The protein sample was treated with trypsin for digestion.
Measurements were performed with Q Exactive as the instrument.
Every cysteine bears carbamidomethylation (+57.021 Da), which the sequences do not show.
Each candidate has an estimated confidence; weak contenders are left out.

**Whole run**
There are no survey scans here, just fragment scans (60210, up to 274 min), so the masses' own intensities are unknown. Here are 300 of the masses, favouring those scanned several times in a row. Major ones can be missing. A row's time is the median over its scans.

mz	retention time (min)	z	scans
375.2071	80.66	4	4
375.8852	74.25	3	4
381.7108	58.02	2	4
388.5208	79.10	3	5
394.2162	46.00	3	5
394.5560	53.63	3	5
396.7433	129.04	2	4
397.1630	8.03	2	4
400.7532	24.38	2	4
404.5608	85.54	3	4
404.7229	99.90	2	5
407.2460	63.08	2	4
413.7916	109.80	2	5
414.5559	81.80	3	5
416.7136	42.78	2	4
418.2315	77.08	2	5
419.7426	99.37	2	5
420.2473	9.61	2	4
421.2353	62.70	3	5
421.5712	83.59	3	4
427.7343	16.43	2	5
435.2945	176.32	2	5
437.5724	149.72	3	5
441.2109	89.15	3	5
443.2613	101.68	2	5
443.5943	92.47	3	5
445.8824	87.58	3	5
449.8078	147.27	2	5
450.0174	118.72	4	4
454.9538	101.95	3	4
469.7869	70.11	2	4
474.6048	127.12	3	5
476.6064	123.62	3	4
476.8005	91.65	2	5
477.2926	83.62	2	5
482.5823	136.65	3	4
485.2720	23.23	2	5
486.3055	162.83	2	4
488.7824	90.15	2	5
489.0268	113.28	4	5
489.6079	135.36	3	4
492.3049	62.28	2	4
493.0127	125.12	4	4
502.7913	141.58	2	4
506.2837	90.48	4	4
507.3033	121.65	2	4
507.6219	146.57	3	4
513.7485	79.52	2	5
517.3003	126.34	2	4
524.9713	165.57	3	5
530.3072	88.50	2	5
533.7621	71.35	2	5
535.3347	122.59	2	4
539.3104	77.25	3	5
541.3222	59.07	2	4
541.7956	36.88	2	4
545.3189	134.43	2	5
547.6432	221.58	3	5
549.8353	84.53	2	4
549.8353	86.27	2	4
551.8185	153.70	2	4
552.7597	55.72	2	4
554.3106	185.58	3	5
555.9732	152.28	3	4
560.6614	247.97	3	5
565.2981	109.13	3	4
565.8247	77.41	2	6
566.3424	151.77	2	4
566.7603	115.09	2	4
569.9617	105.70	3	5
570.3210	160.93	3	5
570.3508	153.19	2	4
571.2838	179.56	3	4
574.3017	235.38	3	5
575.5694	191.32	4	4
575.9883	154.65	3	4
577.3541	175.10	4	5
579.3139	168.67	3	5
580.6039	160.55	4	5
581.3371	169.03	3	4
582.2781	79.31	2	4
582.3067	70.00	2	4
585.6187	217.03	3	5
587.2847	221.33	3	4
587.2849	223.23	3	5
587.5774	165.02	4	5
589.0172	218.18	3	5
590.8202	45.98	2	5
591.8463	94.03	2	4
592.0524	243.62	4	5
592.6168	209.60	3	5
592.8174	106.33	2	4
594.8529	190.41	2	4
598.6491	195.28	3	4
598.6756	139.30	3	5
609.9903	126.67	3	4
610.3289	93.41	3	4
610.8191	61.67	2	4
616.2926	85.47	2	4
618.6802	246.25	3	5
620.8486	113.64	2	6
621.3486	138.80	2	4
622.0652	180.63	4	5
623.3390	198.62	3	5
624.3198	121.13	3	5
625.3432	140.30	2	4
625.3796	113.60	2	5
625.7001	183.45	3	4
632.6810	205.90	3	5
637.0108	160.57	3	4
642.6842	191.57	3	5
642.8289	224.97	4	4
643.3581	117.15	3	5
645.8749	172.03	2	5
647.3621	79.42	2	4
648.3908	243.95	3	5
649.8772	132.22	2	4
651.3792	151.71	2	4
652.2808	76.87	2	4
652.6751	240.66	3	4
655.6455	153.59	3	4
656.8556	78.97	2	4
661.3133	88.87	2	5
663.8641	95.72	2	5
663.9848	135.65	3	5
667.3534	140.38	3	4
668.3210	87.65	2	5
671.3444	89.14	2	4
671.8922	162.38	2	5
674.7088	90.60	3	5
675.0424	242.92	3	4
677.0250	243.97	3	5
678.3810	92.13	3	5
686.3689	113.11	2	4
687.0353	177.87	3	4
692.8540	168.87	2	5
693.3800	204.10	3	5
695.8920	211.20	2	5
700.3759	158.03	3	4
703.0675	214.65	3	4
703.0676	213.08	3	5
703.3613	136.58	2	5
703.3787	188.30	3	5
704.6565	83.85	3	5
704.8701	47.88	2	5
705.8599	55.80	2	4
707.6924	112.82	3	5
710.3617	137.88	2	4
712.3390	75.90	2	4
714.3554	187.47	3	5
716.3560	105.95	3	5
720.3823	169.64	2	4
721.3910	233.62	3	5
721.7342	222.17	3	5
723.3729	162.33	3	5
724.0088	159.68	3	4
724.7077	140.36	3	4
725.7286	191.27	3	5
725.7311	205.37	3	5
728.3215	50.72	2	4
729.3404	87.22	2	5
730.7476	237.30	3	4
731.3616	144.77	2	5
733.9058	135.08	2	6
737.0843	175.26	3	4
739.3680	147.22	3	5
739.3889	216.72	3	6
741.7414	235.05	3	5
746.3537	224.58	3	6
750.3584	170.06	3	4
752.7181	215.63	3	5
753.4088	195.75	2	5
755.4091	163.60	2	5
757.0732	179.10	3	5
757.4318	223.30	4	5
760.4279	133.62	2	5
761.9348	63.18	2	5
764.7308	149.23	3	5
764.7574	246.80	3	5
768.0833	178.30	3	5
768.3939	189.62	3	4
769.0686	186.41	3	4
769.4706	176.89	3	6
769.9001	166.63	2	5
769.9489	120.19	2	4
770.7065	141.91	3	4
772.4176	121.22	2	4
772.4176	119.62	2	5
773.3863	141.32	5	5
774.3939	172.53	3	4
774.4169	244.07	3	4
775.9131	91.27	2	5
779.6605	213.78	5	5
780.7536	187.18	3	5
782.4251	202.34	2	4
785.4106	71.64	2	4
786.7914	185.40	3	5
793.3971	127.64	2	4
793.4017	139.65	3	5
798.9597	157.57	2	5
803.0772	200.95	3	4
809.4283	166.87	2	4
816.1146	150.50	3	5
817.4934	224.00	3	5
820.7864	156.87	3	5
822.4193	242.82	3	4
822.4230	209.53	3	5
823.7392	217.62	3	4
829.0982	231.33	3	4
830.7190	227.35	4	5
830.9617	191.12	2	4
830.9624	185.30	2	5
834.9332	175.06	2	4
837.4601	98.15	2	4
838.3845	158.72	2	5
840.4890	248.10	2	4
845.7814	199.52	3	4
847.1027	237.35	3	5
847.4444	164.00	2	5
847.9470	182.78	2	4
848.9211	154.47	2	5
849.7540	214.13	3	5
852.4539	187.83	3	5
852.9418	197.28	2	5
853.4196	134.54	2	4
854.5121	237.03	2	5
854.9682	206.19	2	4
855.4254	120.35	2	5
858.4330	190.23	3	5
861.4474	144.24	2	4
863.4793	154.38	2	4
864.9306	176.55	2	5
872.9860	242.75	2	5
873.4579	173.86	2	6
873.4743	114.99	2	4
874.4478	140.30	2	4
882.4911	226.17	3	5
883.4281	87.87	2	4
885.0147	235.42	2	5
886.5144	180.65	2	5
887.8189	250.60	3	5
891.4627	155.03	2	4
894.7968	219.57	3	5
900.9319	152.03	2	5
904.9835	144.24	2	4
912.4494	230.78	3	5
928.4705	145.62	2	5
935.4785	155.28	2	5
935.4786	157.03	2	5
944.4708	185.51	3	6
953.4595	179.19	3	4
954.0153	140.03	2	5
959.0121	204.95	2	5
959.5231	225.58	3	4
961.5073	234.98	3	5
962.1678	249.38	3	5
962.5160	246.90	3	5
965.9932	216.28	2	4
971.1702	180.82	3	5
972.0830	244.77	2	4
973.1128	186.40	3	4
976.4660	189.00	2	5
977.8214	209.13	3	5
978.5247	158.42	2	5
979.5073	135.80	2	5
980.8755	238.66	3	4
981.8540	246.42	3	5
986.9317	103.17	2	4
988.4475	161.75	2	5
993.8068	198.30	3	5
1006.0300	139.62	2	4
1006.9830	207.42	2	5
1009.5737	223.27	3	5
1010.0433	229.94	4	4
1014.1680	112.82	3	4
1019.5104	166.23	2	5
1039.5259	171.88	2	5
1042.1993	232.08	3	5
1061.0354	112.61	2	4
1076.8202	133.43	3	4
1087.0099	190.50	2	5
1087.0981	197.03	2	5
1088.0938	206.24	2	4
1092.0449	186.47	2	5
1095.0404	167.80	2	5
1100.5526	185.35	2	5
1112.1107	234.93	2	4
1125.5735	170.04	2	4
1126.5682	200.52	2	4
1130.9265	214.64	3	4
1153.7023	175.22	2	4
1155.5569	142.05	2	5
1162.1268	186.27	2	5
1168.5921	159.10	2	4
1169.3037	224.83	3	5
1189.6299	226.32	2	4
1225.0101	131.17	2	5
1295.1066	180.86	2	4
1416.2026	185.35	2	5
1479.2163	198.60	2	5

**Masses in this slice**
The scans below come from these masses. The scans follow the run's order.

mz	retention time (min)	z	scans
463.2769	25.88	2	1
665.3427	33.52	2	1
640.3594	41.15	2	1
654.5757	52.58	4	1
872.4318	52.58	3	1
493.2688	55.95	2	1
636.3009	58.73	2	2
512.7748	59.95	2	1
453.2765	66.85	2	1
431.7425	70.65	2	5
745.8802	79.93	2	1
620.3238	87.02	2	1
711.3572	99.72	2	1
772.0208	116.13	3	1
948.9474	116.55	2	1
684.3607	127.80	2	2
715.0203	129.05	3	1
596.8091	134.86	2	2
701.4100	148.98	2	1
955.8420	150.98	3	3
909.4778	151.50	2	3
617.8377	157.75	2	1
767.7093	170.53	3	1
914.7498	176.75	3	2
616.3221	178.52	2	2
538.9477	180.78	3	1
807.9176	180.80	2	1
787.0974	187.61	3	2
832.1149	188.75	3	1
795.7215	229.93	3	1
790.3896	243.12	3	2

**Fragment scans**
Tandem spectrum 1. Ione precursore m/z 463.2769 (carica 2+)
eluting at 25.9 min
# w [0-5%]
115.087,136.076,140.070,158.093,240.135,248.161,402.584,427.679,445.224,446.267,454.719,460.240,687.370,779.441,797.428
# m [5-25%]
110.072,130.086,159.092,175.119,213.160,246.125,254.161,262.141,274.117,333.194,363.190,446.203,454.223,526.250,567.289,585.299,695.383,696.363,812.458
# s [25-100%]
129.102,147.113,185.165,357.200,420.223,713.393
Peak identities: 129.10 = y1-H2O, 130.09 = y1-NH3, 147.11 = y1, 185.17 = a2, 213.16 = b2, 254.16 = internal PR, 262.14 = y2, 357.20 = y6++, 363.19 = y3, 460.24 = y4, 567.29 = internal PRPTD, 695.38 = y6-H2O, 696.36 = y6-NH3, 713.39 = y6, 779.44 = b7, 812.46 = y7
Possible peptides:
1. IVPRPTDK (99%)

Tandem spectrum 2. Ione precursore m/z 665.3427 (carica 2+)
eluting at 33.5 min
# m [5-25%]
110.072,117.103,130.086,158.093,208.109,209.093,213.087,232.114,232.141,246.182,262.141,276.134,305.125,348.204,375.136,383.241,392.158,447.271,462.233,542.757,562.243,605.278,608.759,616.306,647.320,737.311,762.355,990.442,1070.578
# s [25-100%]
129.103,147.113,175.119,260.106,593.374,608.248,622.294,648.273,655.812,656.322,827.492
Peak identities: 110.07 = imm H, 129.10 = y1-H2O, 130.09 = y1-NH3, 147.11 = y1, 232.11 = a2, 246.18 = y2, 260.11 = b2, 348.20 = internal HPL, 375.14 = b3, 383.24 = y3, 447.27 = internal PLHV, 542.76 = b9++, 593.37 = y5, 737.31 = b6, 827.49 = y7, 1070.58 = y9
Possible peptides:
1. VCDQPHPLHVK (99%)

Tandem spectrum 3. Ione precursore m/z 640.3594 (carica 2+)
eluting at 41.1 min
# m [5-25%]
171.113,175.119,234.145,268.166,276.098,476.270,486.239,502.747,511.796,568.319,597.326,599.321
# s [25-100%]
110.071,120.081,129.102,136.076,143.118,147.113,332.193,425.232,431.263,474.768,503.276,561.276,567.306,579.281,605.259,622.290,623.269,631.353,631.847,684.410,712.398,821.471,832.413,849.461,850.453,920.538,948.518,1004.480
Peak identities: 110.07 = imm H, 129.10 = y1-H2O, 147.11 = y1, 332.19 = y3, 425.23 = b7++, 431.26 = y4, 474.77 = b8++, 486.24 = b4, 503.28 = b9++, 567.31 = b10++, 568.32 = y5, 599.32 = b5, 631.35 = p-H2O++, 631.85 = p-NH3++, 712.40 = b6, 849.46 = b7, 948.52 = b8
Possible peptides:
1. RAEELIHVGQK (99%)

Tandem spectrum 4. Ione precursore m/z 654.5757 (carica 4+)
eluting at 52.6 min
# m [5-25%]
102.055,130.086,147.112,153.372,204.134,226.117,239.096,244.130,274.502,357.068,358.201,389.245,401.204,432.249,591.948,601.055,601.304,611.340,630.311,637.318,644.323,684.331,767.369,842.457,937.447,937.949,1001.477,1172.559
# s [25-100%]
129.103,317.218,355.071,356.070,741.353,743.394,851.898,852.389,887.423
Peak identities: 102.06 = imm E, 129.10 = y1-H2O, 130.09 = y1-NH3, 147.11 = y1, 204.13 = y2, 244.13 = internal DK, 317.22 = y3, 401.20 = internal GTIE, 432.25 = y4, 591.95 = y17+++, 601.06 = y23++++, 601.30 = y23++++ isotope, 684.33 = y6, 741.35 = y7, 743.39 = b7, 842.46 = b8, 851.90 = y16++, 852.39 = y8-NH3, 887.42 = y17++, 1001.48 = y19++, 1172.56 = y11
Possible peptides:
1. VDKGTIEVAGTDKETTTQGHDDLGK (90%)

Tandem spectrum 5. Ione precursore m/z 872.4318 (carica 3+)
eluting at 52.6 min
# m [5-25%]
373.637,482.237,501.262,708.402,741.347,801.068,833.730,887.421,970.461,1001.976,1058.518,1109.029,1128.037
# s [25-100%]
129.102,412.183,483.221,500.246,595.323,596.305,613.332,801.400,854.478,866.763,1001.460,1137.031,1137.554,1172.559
The same neutral mass as scan 4, at another charge and at about the same time. Shared peaks include that scan's y7, y11, y17++ and y19++.
Peak identities: 129.10 = y1-H2O, 501.26 = b5, 741.35 = y7, 866.76 = p-NH3+++, 887.42 = y17++, 970.46 = y9, 1001.46 = y19++, 1128.04 = y22-H2O++, 1137.03 = y22++, 1172.56 = y11
Possible peptides:
1. VDKGTIEVAGTDKETTTQGHDDLGK (90%)

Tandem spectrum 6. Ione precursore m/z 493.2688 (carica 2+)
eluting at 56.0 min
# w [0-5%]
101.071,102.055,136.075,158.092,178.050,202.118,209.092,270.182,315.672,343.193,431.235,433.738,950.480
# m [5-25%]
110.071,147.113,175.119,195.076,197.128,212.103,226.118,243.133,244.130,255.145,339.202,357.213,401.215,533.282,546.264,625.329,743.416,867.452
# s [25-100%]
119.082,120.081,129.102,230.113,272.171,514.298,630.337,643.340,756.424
Peak identities: 101.07 = imm Q, 102.06 = imm E, 158.09 = y1-NH3, 175.12 = y1, 202.12 = a2, 212.10 = b2-H2O, 230.11 = b2, 243.13 = internal LE, 255.15 = y2-NH3, 272.17 = y2, 343.19 = b3, 433.74 = y7-H2O++, 514.30 = y4, 625.33 = y5-H2O, 643.34 = y5, 756.42 = y6, 867.45 = y7-NH3
Possible peptides:
1. TQLEVE(+14.02)PR (40%)
2. TQLE(+14.02)VEPR (10%)

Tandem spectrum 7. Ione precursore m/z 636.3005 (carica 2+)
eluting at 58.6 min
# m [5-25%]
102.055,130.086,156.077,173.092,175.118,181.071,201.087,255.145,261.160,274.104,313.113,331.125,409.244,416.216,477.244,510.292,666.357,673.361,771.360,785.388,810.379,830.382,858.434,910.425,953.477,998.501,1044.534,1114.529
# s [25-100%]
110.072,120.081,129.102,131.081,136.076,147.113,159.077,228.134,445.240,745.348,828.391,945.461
Peak identities: 129.10 = y1-H2O, 130.09 = y1-NH3, 131.08 = a2, 136.08 = imm Y, 147.11 = y1, 159.08 = b2, 228.13 = internal GLG, 274.10 = b3, 313.11 = b4-H2O, 331.13 = b4, 409.24 = y3, 510.29 = y4, 810.38 = y7-H2O, 828.39 = y7, 998.50 = y9
Possible peptides:
1. SADGLGTCTYVK (99%)

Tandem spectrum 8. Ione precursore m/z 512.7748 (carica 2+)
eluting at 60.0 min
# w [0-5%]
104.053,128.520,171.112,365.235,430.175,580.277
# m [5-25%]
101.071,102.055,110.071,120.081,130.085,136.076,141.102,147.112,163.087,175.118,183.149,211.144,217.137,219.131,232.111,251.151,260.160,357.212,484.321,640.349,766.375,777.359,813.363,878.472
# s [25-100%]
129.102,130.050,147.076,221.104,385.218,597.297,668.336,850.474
Peak identities: 101.07 = imm Q, 130.05 = y1-NH3, 147.08 = y1, 183.15 = internal PL-CO, 211.14 = internal PL, 260.16 = y2, 357.21 = y3, 385.22 = b3, 580.28 = b5-NH3, 597.30 = b5, 668.34 = b6, 850.47 = a8, 878.47 = b8
Possible peptides:
1. RLDPDAPLQ (99%)

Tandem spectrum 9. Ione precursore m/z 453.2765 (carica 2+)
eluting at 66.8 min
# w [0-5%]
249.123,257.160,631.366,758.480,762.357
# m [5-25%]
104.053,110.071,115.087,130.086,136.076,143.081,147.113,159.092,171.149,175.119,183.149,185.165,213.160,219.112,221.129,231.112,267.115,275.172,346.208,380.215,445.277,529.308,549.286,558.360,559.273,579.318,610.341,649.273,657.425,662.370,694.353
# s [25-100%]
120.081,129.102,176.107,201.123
Peak identities: 120.08 = imm F, 129.10 = y1-H2O, 130.09 = y1-NH3, 147.11 = y1, 221.13 = a2, 231.11 = b2-H2O, 249.12 = b2, 257.16 = y2-H2O, 275.17 = y2, 346.21 = y3, 445.28 = y4, 558.36 = y5, 657.43 = y6, 758.48 = y7
Possible peptides:
1. FTVIVAQK (99%)

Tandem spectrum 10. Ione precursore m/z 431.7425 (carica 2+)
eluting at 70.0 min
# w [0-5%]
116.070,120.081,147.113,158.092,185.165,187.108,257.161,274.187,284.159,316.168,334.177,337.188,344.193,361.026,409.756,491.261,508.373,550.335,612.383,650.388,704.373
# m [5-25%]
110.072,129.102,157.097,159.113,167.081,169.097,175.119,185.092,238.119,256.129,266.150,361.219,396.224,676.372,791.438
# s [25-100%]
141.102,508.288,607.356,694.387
Peak identities: 120.08 = imm F, 141.10 = a2, 157.10 = internal PS-CO, 158.09 = y1-NH3, 159.11 = internal SV-CO, 167.08 = internal PS-H2O, 169.10 = b2, 175.12 = y1, 185.09 = internal PS, 187.11 = internal SV, 238.12 = b3-H2O, 256.13 = b3, 257.16 = y2-NH3, 266.15 = internal PSV-H2O, 274.19 = y2, 284.16 = internal PSV, 334.18 = internal SVF, 337.19 = b4-H2O, 344.19 = y3-NH3, 361.22 = y3, 396.22 = y7++, 491.26 = y4-NH3, 508.29 = y4, 607.36 = y5, 676.37 = y6-H2O, 694.39 = y6, 791.44 = y7
Possible peptides:
1. APSVFSVR (99%)

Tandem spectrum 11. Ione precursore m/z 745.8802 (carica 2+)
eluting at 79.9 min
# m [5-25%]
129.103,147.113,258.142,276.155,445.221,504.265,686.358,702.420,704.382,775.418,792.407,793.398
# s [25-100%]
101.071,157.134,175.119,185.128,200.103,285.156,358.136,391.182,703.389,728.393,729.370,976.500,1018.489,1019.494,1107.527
Peak identities: 101.07 = imm Q, 129.10 = y1-H2O, 147.11 = y1, 157.13 = a2, 185.13 = b2, 258.14 = y2-H2O, 276.16 = y2, 391.18 = y3, 504.27 = y4, 704.38 = y6, 775.42 = y7, 976.50 = y9, 1107.53 = y10
Possible peptides:
1. ALAQMSNATVIDEK (99%)

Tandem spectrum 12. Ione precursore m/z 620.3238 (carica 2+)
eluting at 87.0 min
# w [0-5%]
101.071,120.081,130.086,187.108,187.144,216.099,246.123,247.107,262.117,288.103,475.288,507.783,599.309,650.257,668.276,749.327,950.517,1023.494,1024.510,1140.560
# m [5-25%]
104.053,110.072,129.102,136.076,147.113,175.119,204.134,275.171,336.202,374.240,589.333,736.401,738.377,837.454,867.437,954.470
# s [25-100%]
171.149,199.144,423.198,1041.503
Peak identities: 104.05 = imm M, 120.08 = imm F, 129.10 = y1-H2O, 130.09 = y1-NH3, 147.11 = y1, 171.15 = a2, 187.11 = y2-NH3, 199.14 = b2, 204.13 = y2, 216.10 = internal NT, 262.12 = internal FN, 275.17 = y3, 374.24 = y4, 475.29 = y5, 589.33 = y6, 736.40 = y7, 867.44 = y8, 954.47 = y9, 1023.49 = y10-H2O, 1041.50 = y10
Possible peptides:
1. VVSSMFNTVAGK (99%)

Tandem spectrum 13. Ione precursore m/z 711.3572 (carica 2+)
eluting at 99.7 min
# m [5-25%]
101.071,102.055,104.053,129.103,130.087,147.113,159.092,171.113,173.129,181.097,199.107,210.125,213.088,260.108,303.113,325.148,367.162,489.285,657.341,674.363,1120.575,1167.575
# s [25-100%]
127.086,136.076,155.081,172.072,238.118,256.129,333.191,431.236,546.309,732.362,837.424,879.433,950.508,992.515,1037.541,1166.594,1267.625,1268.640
Peak identities: 101.07 = imm Q, 102.06 = imm E, 127.09 = a2, 129.10 = y1-H2O, 130.09 = y1-NH3, 136.08 = imm Y, 147.11 = y1, 155.08 = b2, 159.09 = imm W, 171.11 = internal PT-CO, 181.10 = internal PT-H2O, 199.11 = internal PT, 238.12 = b3-H2O, 256.13 = b3, 333.19 = y2, 367.16 = b4-H2O, 489.29 = y4, 546.31 = y5, 657.34 = y6-NH3, 674.36 = y6, 837.42 = y7, 950.51 = y8, 1037.54 = y9, 1166.59 = y10, 1267.63 = y11
Possible peptides:
1. GPTESIYQGGVWK (99%)
Apparently also in the isolation window: GNMQLFSVDQQR/2 at m/z 711.84, with 172.07 = b2, 303.11 = b3, 431.24 = y3, 732.36 = y6, 879.43 = y7, 992.52 = y8, 1120.58 = y9

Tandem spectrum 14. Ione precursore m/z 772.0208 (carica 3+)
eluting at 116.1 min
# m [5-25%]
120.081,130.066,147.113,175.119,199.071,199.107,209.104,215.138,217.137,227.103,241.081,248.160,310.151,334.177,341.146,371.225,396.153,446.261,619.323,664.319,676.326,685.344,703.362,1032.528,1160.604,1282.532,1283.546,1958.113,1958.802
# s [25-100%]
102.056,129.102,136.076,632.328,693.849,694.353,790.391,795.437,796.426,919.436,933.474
Peak identities: 102.06 = imm E, 129.10 = y1-H2O, 130.07 = y2-NH3++, 147.11 = y1, 209.10 = b2, 310.15 = b3, 371.23 = y3-H2O, 446.26 = y4, 632.33 = y6, 664.32 = b6, 703.36 = y7, 790.39 = y8, 919.44 = y9, 1032.53 = y10, 1282.53 = b12, 1283.55 = b12 isotope
Possible peptides:
1. AHTPWAGSSEEELESAGEGLEK (90%)

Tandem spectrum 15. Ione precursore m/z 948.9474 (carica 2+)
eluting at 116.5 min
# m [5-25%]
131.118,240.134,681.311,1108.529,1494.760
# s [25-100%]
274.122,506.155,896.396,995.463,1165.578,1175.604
Peak identities: 274.12 = b2, 506.16 = internal CETD, 681.31 = y5, 896.40 = y7, 995.46 = y8, 1108.53 = y9, 1165.58 = y10
Possible peptides:
1. ICETDLGLVSQCCLTK (90%)

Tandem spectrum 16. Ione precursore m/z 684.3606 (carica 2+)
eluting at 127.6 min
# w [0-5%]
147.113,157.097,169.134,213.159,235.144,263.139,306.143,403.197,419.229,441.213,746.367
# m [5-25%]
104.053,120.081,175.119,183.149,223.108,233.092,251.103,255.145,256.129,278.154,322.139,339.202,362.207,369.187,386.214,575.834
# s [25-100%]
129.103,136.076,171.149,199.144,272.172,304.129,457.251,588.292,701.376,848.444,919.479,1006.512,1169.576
Peak identities: 104.05 = imm M, 120.08 = imm F, 136.08 = imm Y, 171.15 = a2, 175.12 = y1, 199.14 = b2, 223.11 = internal YS-CO, 233.09 = internal YS-H2O, 235.14 = internal VY-CO, 251.10 = internal YS, 255.15 = y2-NH3, 263.14 = internal VY, 272.17 = y2, 304.13 = internal YSA-H2O, 306.14 = internal SAF, 322.14 = internal YSA, 362.21 = b3, 369.19 = y3-NH3, 386.21 = y3, 419.23 = internal SAFL, 457.25 = y4, 588.29 = y5, 701.38 = y6, 848.44 = y7, 919.48 = y8, 1006.51 = y9, 1169.58 = y10
Possible peptides:
1. VVYSAFLMANPR (99%)

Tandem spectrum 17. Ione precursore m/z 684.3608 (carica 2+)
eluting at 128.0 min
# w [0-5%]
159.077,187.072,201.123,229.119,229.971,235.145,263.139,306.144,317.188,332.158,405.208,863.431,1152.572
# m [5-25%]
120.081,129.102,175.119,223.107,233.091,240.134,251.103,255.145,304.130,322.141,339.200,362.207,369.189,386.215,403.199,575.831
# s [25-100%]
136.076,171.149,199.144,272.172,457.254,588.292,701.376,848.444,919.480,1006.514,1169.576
Same precursor as scan 16 and at about the same time. The peaks in common include that scan's y3, y4, y5, y6, y7, y8, y9 and y10.
Peak identities: 120.08 = imm F, 136.08 = imm Y, 159.08 = internal SA, 171.15 = a2, 175.12 = y1, 199.14 = b2, 223.11 = internal YS-CO, 233.09 = internal YS-H2O, 235.15 = internal VY-CO, 251.10 = internal YS, 255.15 = y2-NH3, 263.14 = internal VY, 272.17 = y2, 304.13 = internal YSA-H2O, 306.14 = internal SAF, 322.14 = internal YSA, 362.21 = b3, 369.19 = y3-NH3, 386.22 = y3, 457.25 = y4, 588.29 = y5, 701.38 = y6, 848.44 = y7, 919.48 = y8, 1006.51 = y9, 1169.58 = y10
Possible peptides:
1. VVYSAFLMANPR (99%)

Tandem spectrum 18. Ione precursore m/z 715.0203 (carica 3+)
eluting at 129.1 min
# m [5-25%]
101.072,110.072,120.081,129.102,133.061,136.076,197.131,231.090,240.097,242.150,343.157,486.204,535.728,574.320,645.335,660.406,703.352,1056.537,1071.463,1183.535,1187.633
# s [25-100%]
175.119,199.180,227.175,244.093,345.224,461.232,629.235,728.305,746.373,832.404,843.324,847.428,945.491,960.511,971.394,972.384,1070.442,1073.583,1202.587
Peak identities: 101.07 = imm Q, 110.07 = imm H, 175.12 = y1, 199.18 = internal LL-CO, 227.18 = internal LL, 244.09 = internal DQ, 345.22 = y3, 486.20 = b9++, 535.73 = b10++, 629.24 = b6, 645.34 = y6, 728.31 = b7, 746.37 = y7, 843.32 = b8, 847.43 = y8, 960.51 = y9, 971.39 = b9, 1070.44 = b10, 1073.58 = y10, 1183.54 = b11
Possible peptides:
1. HSESGMVDQVLLTTNADGLR (99%)

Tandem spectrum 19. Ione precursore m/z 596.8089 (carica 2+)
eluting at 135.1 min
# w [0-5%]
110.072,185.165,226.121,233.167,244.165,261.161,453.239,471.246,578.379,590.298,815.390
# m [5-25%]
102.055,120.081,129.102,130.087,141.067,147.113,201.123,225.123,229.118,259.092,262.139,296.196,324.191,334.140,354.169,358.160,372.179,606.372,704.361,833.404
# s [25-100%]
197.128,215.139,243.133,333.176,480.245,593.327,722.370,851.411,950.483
Peak identities: 102.06 = a1, 120.08 = imm F, 129.10 = y1-H2O, 130.09 = y1-NH3, 147.11 = y1, 201.12 = internal VE-CO, 215.14 = a2, 225.12 = b2-H2O, 229.12 = internal VE, 243.13 = b2, 259.09 = internal EE, 261.16 = internal LF, 262.14 = y2, 324.19 = b3-H2O, 333.18 = y3, 334.14 = internal FAD, 358.16 = internal VEE, 372.18 = internal EEL, 471.25 = b4, 480.25 = y4, 593.33 = y5, 704.36 = y6-H2O, 722.37 = y6, 833.40 = y7-H2O, 851.41 = y7, 950.48 = y8
Possible peptides:
1. ELVEELFADK (99%)

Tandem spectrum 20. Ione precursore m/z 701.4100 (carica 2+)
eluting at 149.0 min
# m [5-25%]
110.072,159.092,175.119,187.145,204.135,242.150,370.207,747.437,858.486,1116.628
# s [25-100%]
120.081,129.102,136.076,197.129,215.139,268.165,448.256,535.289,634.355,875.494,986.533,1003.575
Peak identities: 120.08 = imm F, 129.10 = y1-H2O, 187.15 = a2, 197.13 = b2-H2O, 204.14 = y2, 215.14 = b2, 242.15 = internal LQ, 268.17 = b3-H2O, 370.21 = internal LQQ, 448.26 = y4, 535.29 = y5, 634.36 = y6, 747.44 = y7, 858.49 = y8-NH3, 875.49 = y8, 986.53 = y9-NH3, 1003.58 = y9, 1116.63 = y10
Possible peptides:
1. ITALQQLVSPFGK (50%)
2. ITALQQIVSPFGK (50%)

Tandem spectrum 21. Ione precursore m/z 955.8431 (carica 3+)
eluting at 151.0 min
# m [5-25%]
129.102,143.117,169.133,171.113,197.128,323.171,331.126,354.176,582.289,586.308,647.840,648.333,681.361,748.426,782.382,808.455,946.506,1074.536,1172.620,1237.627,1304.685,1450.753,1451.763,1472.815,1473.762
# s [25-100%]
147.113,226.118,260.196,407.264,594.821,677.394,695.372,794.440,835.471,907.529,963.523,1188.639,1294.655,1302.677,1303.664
Peak identities: 129.10 = y1-H2O, 143.12 = internal GI-CO, 147.11 = y1, 169.13 = a2, 171.11 = internal GI, 197.13 = b2, 226.12 = internal PQ, 260.20 = y2, 323.17 = internal PPQ, 331.13 = internal TND, 354.18 = internal PQQ, 407.26 = y3, 582.29 = internal PPQTSA, 586.31 = y11-NH3++, 594.82 = y11++, 677.39 = y6, 681.36 = b7, 748.43 = y7, 794.44 = b8, 835.47 = y8, 907.53 = b9, 946.51 = y9-NH3, 963.52 = y9, 1188.64 = y11, 1237.63 = b12, 1294.66 = b13, 1302.68 = y12, 1450.75 = b15
Possible peptides:
1. VPPQTSAIITNDGVGINPQQSAGNVFLK (98%)

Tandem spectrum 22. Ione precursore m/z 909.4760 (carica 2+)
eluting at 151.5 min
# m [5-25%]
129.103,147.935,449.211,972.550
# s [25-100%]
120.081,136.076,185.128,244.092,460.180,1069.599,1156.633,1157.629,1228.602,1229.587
Peak identities: 120.08 = imm F, 129.10 = y1-H2O, 185.13 = b2, 244.09 = internal QD, 449.21 = y4, 972.55 = y9, 1069.60 = y10, 1156.63 = y11, 1157.63 = y11 isotope
Possible peptides:
1. LAFSQDSPPISIICAAK (90%)

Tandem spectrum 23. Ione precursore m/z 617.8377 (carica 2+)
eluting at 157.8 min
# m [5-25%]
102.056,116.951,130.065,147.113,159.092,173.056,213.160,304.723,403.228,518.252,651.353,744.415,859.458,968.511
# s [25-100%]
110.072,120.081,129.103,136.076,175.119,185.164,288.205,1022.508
Peak identities: 136.08 = imm Y, 175.12 = y1, 185.16 = a2, 213.16 = b2, 288.21 = y2, 403.23 = y3, 518.25 = y4, 744.42 = y6, 859.46 = y7, 1022.51 = y8
Possible peptides:
1. VIYDLIDDLR (99%)

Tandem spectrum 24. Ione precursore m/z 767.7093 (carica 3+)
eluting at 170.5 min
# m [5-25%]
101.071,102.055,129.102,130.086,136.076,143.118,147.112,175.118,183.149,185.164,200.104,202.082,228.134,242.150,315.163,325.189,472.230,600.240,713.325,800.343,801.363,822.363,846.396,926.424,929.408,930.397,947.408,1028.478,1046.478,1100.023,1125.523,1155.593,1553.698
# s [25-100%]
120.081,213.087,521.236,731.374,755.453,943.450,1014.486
Peak identities: 101.07 = imm Q, 102.06 = a1, 129.10 = y1-H2O, 130.09 = y1-NH3, 147.11 = y1, 200.10 = internal QA, 213.09 = b2-H2O, 228.13 = internal LN, 242.15 = internal LQ, 472.23 = y8++, 521.24 = y4, 600.24 = b5-H2O, 713.33 = b6-H2O, 731.37 = y6, 846.40 = y7, 926.42 = y8-NH3, 943.45 = y8, 947.41 = b8, 1014.49 = y9, 1046.48 = b9, 1125.52 = y10-NH3, 1553.70 = b14-NH3
Possible peptides:
1. ETLNCLSEVLQAPDPINMEK (90%)

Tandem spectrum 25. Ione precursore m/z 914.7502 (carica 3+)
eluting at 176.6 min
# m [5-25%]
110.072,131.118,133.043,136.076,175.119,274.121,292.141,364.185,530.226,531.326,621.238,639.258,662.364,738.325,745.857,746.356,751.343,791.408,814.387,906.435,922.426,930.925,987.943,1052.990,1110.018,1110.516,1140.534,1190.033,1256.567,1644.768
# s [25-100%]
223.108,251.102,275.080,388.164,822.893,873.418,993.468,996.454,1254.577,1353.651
Peak identities: 110.07 = imm H, 133.04 = imm C(cam), 136.08 = imm Y, 175.12 = y1, 223.11 = a2, 251.10 = b2, 274.12 = internal LC, 275.08 = internal CN, 292.14 = internal PGH, 364.19 = b3, 388.16 = internal LCN, 531.33 = y5, 621.24 = b5-NH3, 662.36 = y6, 745.86 = y13++, 746.36 = y13++ isotope, 751.34 = b6, 791.41 = y7, 814.39 = y15-NH3++, 822.89 = y15++, 873.42 = y16++, 906.44 = y8, 922.43 = y17-NH3++, 930.93 = y17++, 987.94 = y18-NH3++, 993.47 = y9, 996.45 = y18++, 1052.99 = y19++, 1110.02 = y20++, 1110.52 = y20++ isotope, 1140.53 = y10, 1190.03 = y21++, 1254.58 = y11, 1353.65 = y12, 1644.77 = y15
Possible peptides:
1. SYLCNIMDTPGHVNFSDEMTAALR (99%)

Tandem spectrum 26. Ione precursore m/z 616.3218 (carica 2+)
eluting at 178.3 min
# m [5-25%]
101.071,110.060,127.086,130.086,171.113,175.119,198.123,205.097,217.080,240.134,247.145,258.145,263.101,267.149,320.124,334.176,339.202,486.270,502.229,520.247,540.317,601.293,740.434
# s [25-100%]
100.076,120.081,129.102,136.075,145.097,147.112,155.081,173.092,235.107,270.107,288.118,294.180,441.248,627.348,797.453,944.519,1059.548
Peak identities: 120.08 = imm F, 129.10 = y1-H2O, 130.09 = y1-NH3, 145.10 = a2, 147.11 = y1, 155.08 = b2-H2O, 171.11 = internal GL, 173.09 = b2, 205.10 = internal FG, 217.08 = internal TD, 235.11 = internal DF-CO, 240.13 = internal GLS-H2O, 247.15 = internal VF, 258.15 = internal GLS, 263.10 = internal DF, 270.11 = b3-H2O, 288.12 = b3, 294.18 = y2, 320.12 = internal DFG, 334.18 = internal SVF, 441.25 = y3, 540.32 = y4, 627.35 = y5, 740.43 = y6, 797.45 = y7, 944.52 = y8, 1059.55 = y9
Possible peptides:
1. ATDFGLSVFFK (99%)

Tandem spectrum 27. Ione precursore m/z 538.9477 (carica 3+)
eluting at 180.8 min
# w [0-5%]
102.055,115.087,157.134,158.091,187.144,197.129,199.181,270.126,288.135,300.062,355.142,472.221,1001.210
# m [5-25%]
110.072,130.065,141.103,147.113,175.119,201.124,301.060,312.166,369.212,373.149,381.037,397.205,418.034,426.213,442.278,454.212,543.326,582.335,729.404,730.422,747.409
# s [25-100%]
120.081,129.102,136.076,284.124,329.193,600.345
Peak identities: 102.06 = a1, 120.08 = imm F, 158.09 = y1-NH3, 175.12 = y1, 197.13 = internal VP, 284.12 = internal PAD, 288.14 = a2, 312.17 = y3-NH3, 329.19 = y3, 355.14 = b3-H2O, 369.21 = internal GTLP, 373.15 = b3, 397.21 = internal PADL, 442.28 = y4, 454.21 = b4-H2O, 472.22 = b4, 543.33 = y5, 582.34 = y6-H2O, 600.35 = y6, 729.40 = y7-H2O, 747.41 = y7
Possible peptides:
1. EWGVPADLFGTLPGR (99%)

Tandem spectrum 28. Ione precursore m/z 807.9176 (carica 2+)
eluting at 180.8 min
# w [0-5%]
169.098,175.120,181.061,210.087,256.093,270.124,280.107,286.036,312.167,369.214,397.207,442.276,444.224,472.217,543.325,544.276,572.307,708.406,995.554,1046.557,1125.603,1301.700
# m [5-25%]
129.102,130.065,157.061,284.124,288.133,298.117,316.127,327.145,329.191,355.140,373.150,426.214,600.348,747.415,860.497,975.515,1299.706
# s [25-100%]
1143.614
The same neutral mass as scan 27, at another charge and at about the same time. The peaks in common include scan 27's b3, b4, y1, y3, y4, y5, y6 and y7.
Peak identities: 169.10 = internal PA, 175.12 = y1, 284.12 = internal PAD, 288.13 = a2, 298.12 = b2-H2O, 312.17 = y3-NH3, 316.13 = b2, 329.19 = y3, 355.14 = b3-H2O, 369.21 = internal GTLP, 373.15 = b3, 397.21 = internal PADL, 442.28 = y4, 444.22 = a4, 472.22 = b4, 543.33 = y5, 544.28 = internal PADLF, 572.31 = y11++, 600.35 = y6, 747.42 = y7, 860.50 = y8, 975.52 = y9, 1046.56 = y10, 1125.60 = y11-H2O, 1143.61 = y11, 1299.71 = y13
Possible peptides:
1. EWGVPADLFGTLPGR (99%)

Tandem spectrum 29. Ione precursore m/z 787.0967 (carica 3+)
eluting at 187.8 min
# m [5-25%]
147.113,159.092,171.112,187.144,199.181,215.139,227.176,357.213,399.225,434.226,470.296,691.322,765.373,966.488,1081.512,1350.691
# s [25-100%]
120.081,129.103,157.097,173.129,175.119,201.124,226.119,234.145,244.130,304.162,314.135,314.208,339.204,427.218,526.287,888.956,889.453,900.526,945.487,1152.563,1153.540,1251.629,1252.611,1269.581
Peak identities: 120.08 = imm F, 129.10 = a2, 147.11 = y1, 157.10 = b2, 171.11 = internal VA, 173.13 = internal SL-CO, 199.18 = internal LL-CO, 201.12 = internal SL, 226.12 = b3-H2O, 227.18 = internal LL, 234.15 = y2, 244.13 = b3, 314.14 = internal PTD, 314.21 = internal SLL, 339.20 = b4-H2O, 357.21 = b4, 427.22 = internal LPTD, 434.23 = y4, 470.30 = b5, 526.29 = internal PTDIV, 691.32 = y7, 888.96 = y17++, 889.45 = y17++ isotope, 945.49 = y18++, 966.49 = y9, 1081.51 = y10, 1152.56 = y11, 1251.63 = y12, 1350.69 = y13
Possible peptides:
1. GVSLLLPTDIVVADKFAADAESK (99%)

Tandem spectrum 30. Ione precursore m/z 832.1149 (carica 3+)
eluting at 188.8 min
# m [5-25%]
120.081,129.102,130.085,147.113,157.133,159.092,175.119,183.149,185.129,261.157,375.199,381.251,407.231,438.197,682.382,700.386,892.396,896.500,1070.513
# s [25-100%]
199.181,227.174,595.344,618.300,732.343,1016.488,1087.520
Peak identities: 129.10 = y1-H2O, 130.09 = y1-NH3, 147.11 = y1, 157.13 = internal LA-CO, 159.09 = imm W, 185.13 = internal LA, 199.18 = a2, 227.17 = b2, 261.16 = y2, 375.20 = y3, 381.25 = internal APVL, 595.34 = internal PVLAVD, 618.30 = y5, 682.38 = b7-H2O, 700.39 = b7, 732.34 = y6, 896.50 = b9, 1016.49 = y9, 1070.51 = y10-NH3, 1087.52 = y10
Possible peptides:
1. LIETATAPVLAVDIAGNINGWNNK (90%)

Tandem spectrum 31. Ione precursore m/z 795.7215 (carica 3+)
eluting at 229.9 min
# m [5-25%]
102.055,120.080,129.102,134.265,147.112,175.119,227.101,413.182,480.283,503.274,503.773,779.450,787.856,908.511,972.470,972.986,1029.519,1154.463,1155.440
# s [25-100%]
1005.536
Peak identities: 102.06 = imm E, 120.08 = imm F, 129.10 = y1-H2O, 147.11 = y1, 227.10 = internal PE, 413.18 = internal PEW, 480.28 = y4, 503.27 = y8++, 503.77 = y8++ isotope, 779.45 = y6, 1005.54 = y8, 1154.46 = b9
Possible peptides:
1. VFIM(+15.99)DNCEELIPEWLSFVK (90%)

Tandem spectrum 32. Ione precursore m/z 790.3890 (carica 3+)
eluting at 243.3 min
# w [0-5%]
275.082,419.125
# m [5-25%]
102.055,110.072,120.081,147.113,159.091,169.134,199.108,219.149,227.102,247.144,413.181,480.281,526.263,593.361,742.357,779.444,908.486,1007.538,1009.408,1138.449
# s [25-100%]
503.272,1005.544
Relative to scan 31, this peptide measures about 16.00 Da lighter. The peaks in common include that scan's y1, y4, y6, y8 and y8++. Shifted by that mass: that scan's b9 to 1138.45.
Peak identities: 102.06 = imm E, 120.08 = imm F, 147.11 = y1, 159.09 = imm W, 199.11 = internal PE-CO, 219.15 = a2, 227.10 = internal PE, 247.14 = b2, 275.08 = internal NC, 413.18 = internal PEW, 419.13 = internal CEE, 480.28 = y4, 503.27 = y8++, 526.26 = internal IPEW, 593.36 = y5, 779.44 = y6, 908.49 = y7, 1005.54 = y8, 1009.41 = b8, 1138.45 = b9
Possible peptides:
1. VFIMDNCEELIPEWLSFVK (99%)

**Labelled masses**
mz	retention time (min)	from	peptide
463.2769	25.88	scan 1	IVPRPTDK
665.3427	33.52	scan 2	VCDQPHPLHVK
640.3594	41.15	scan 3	RAEELIHVGQK
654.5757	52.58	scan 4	VDKGTIEVAGTDKETTTQGHDDLGK
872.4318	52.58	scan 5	VDKGTIEVAGTDKETTTQGHDDLGK
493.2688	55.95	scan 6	TQLEVE(+14.02)PR (only a guess)
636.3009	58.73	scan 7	SADGLGTCTYVK
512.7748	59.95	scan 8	RLDPDAPLQ
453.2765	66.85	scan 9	FTVIVAQK
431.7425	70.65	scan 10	APSVFSVR
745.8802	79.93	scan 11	ALAQMSNATVIDEK
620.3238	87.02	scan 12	VVSSMFNTVAGK
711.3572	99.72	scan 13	GPTESIYQGGVWK
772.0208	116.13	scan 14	AHTPWAGSSEEELESAGEGLEK
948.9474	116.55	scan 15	ICETDLGLVSQCCLTK
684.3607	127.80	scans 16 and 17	VVYSAFLMANPR
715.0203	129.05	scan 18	HSESGMVDQVLLTTNADGLR
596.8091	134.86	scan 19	ELVEELFADK
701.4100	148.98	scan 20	ITALQQLVSPFGK (I or L uncertain)
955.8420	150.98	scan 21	VPPQTSAIITNDGVGINPQQSAGNVFLK
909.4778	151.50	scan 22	LAFSQDSPPISIICAAK
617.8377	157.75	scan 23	VIYDLIDDLR
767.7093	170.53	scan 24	ETLNCLSEVLQAPDPINMEK
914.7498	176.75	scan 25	SYLCNIMDTPGHVNFSDEMTAALR
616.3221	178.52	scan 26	ATDFGLSVFFK
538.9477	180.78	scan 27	EWGVPADLFGTLPGR
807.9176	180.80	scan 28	EWGVPADLFGTLPGR
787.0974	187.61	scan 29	GVSLLLPTDIVVADKFAADAESK
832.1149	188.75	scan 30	LIETATAPVLAVDIAGNINGWNNK
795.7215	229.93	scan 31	VFIM(+15.99)DNCEELIPEWLSFVK
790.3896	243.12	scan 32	VFIMDNCEELIPEWLSFVK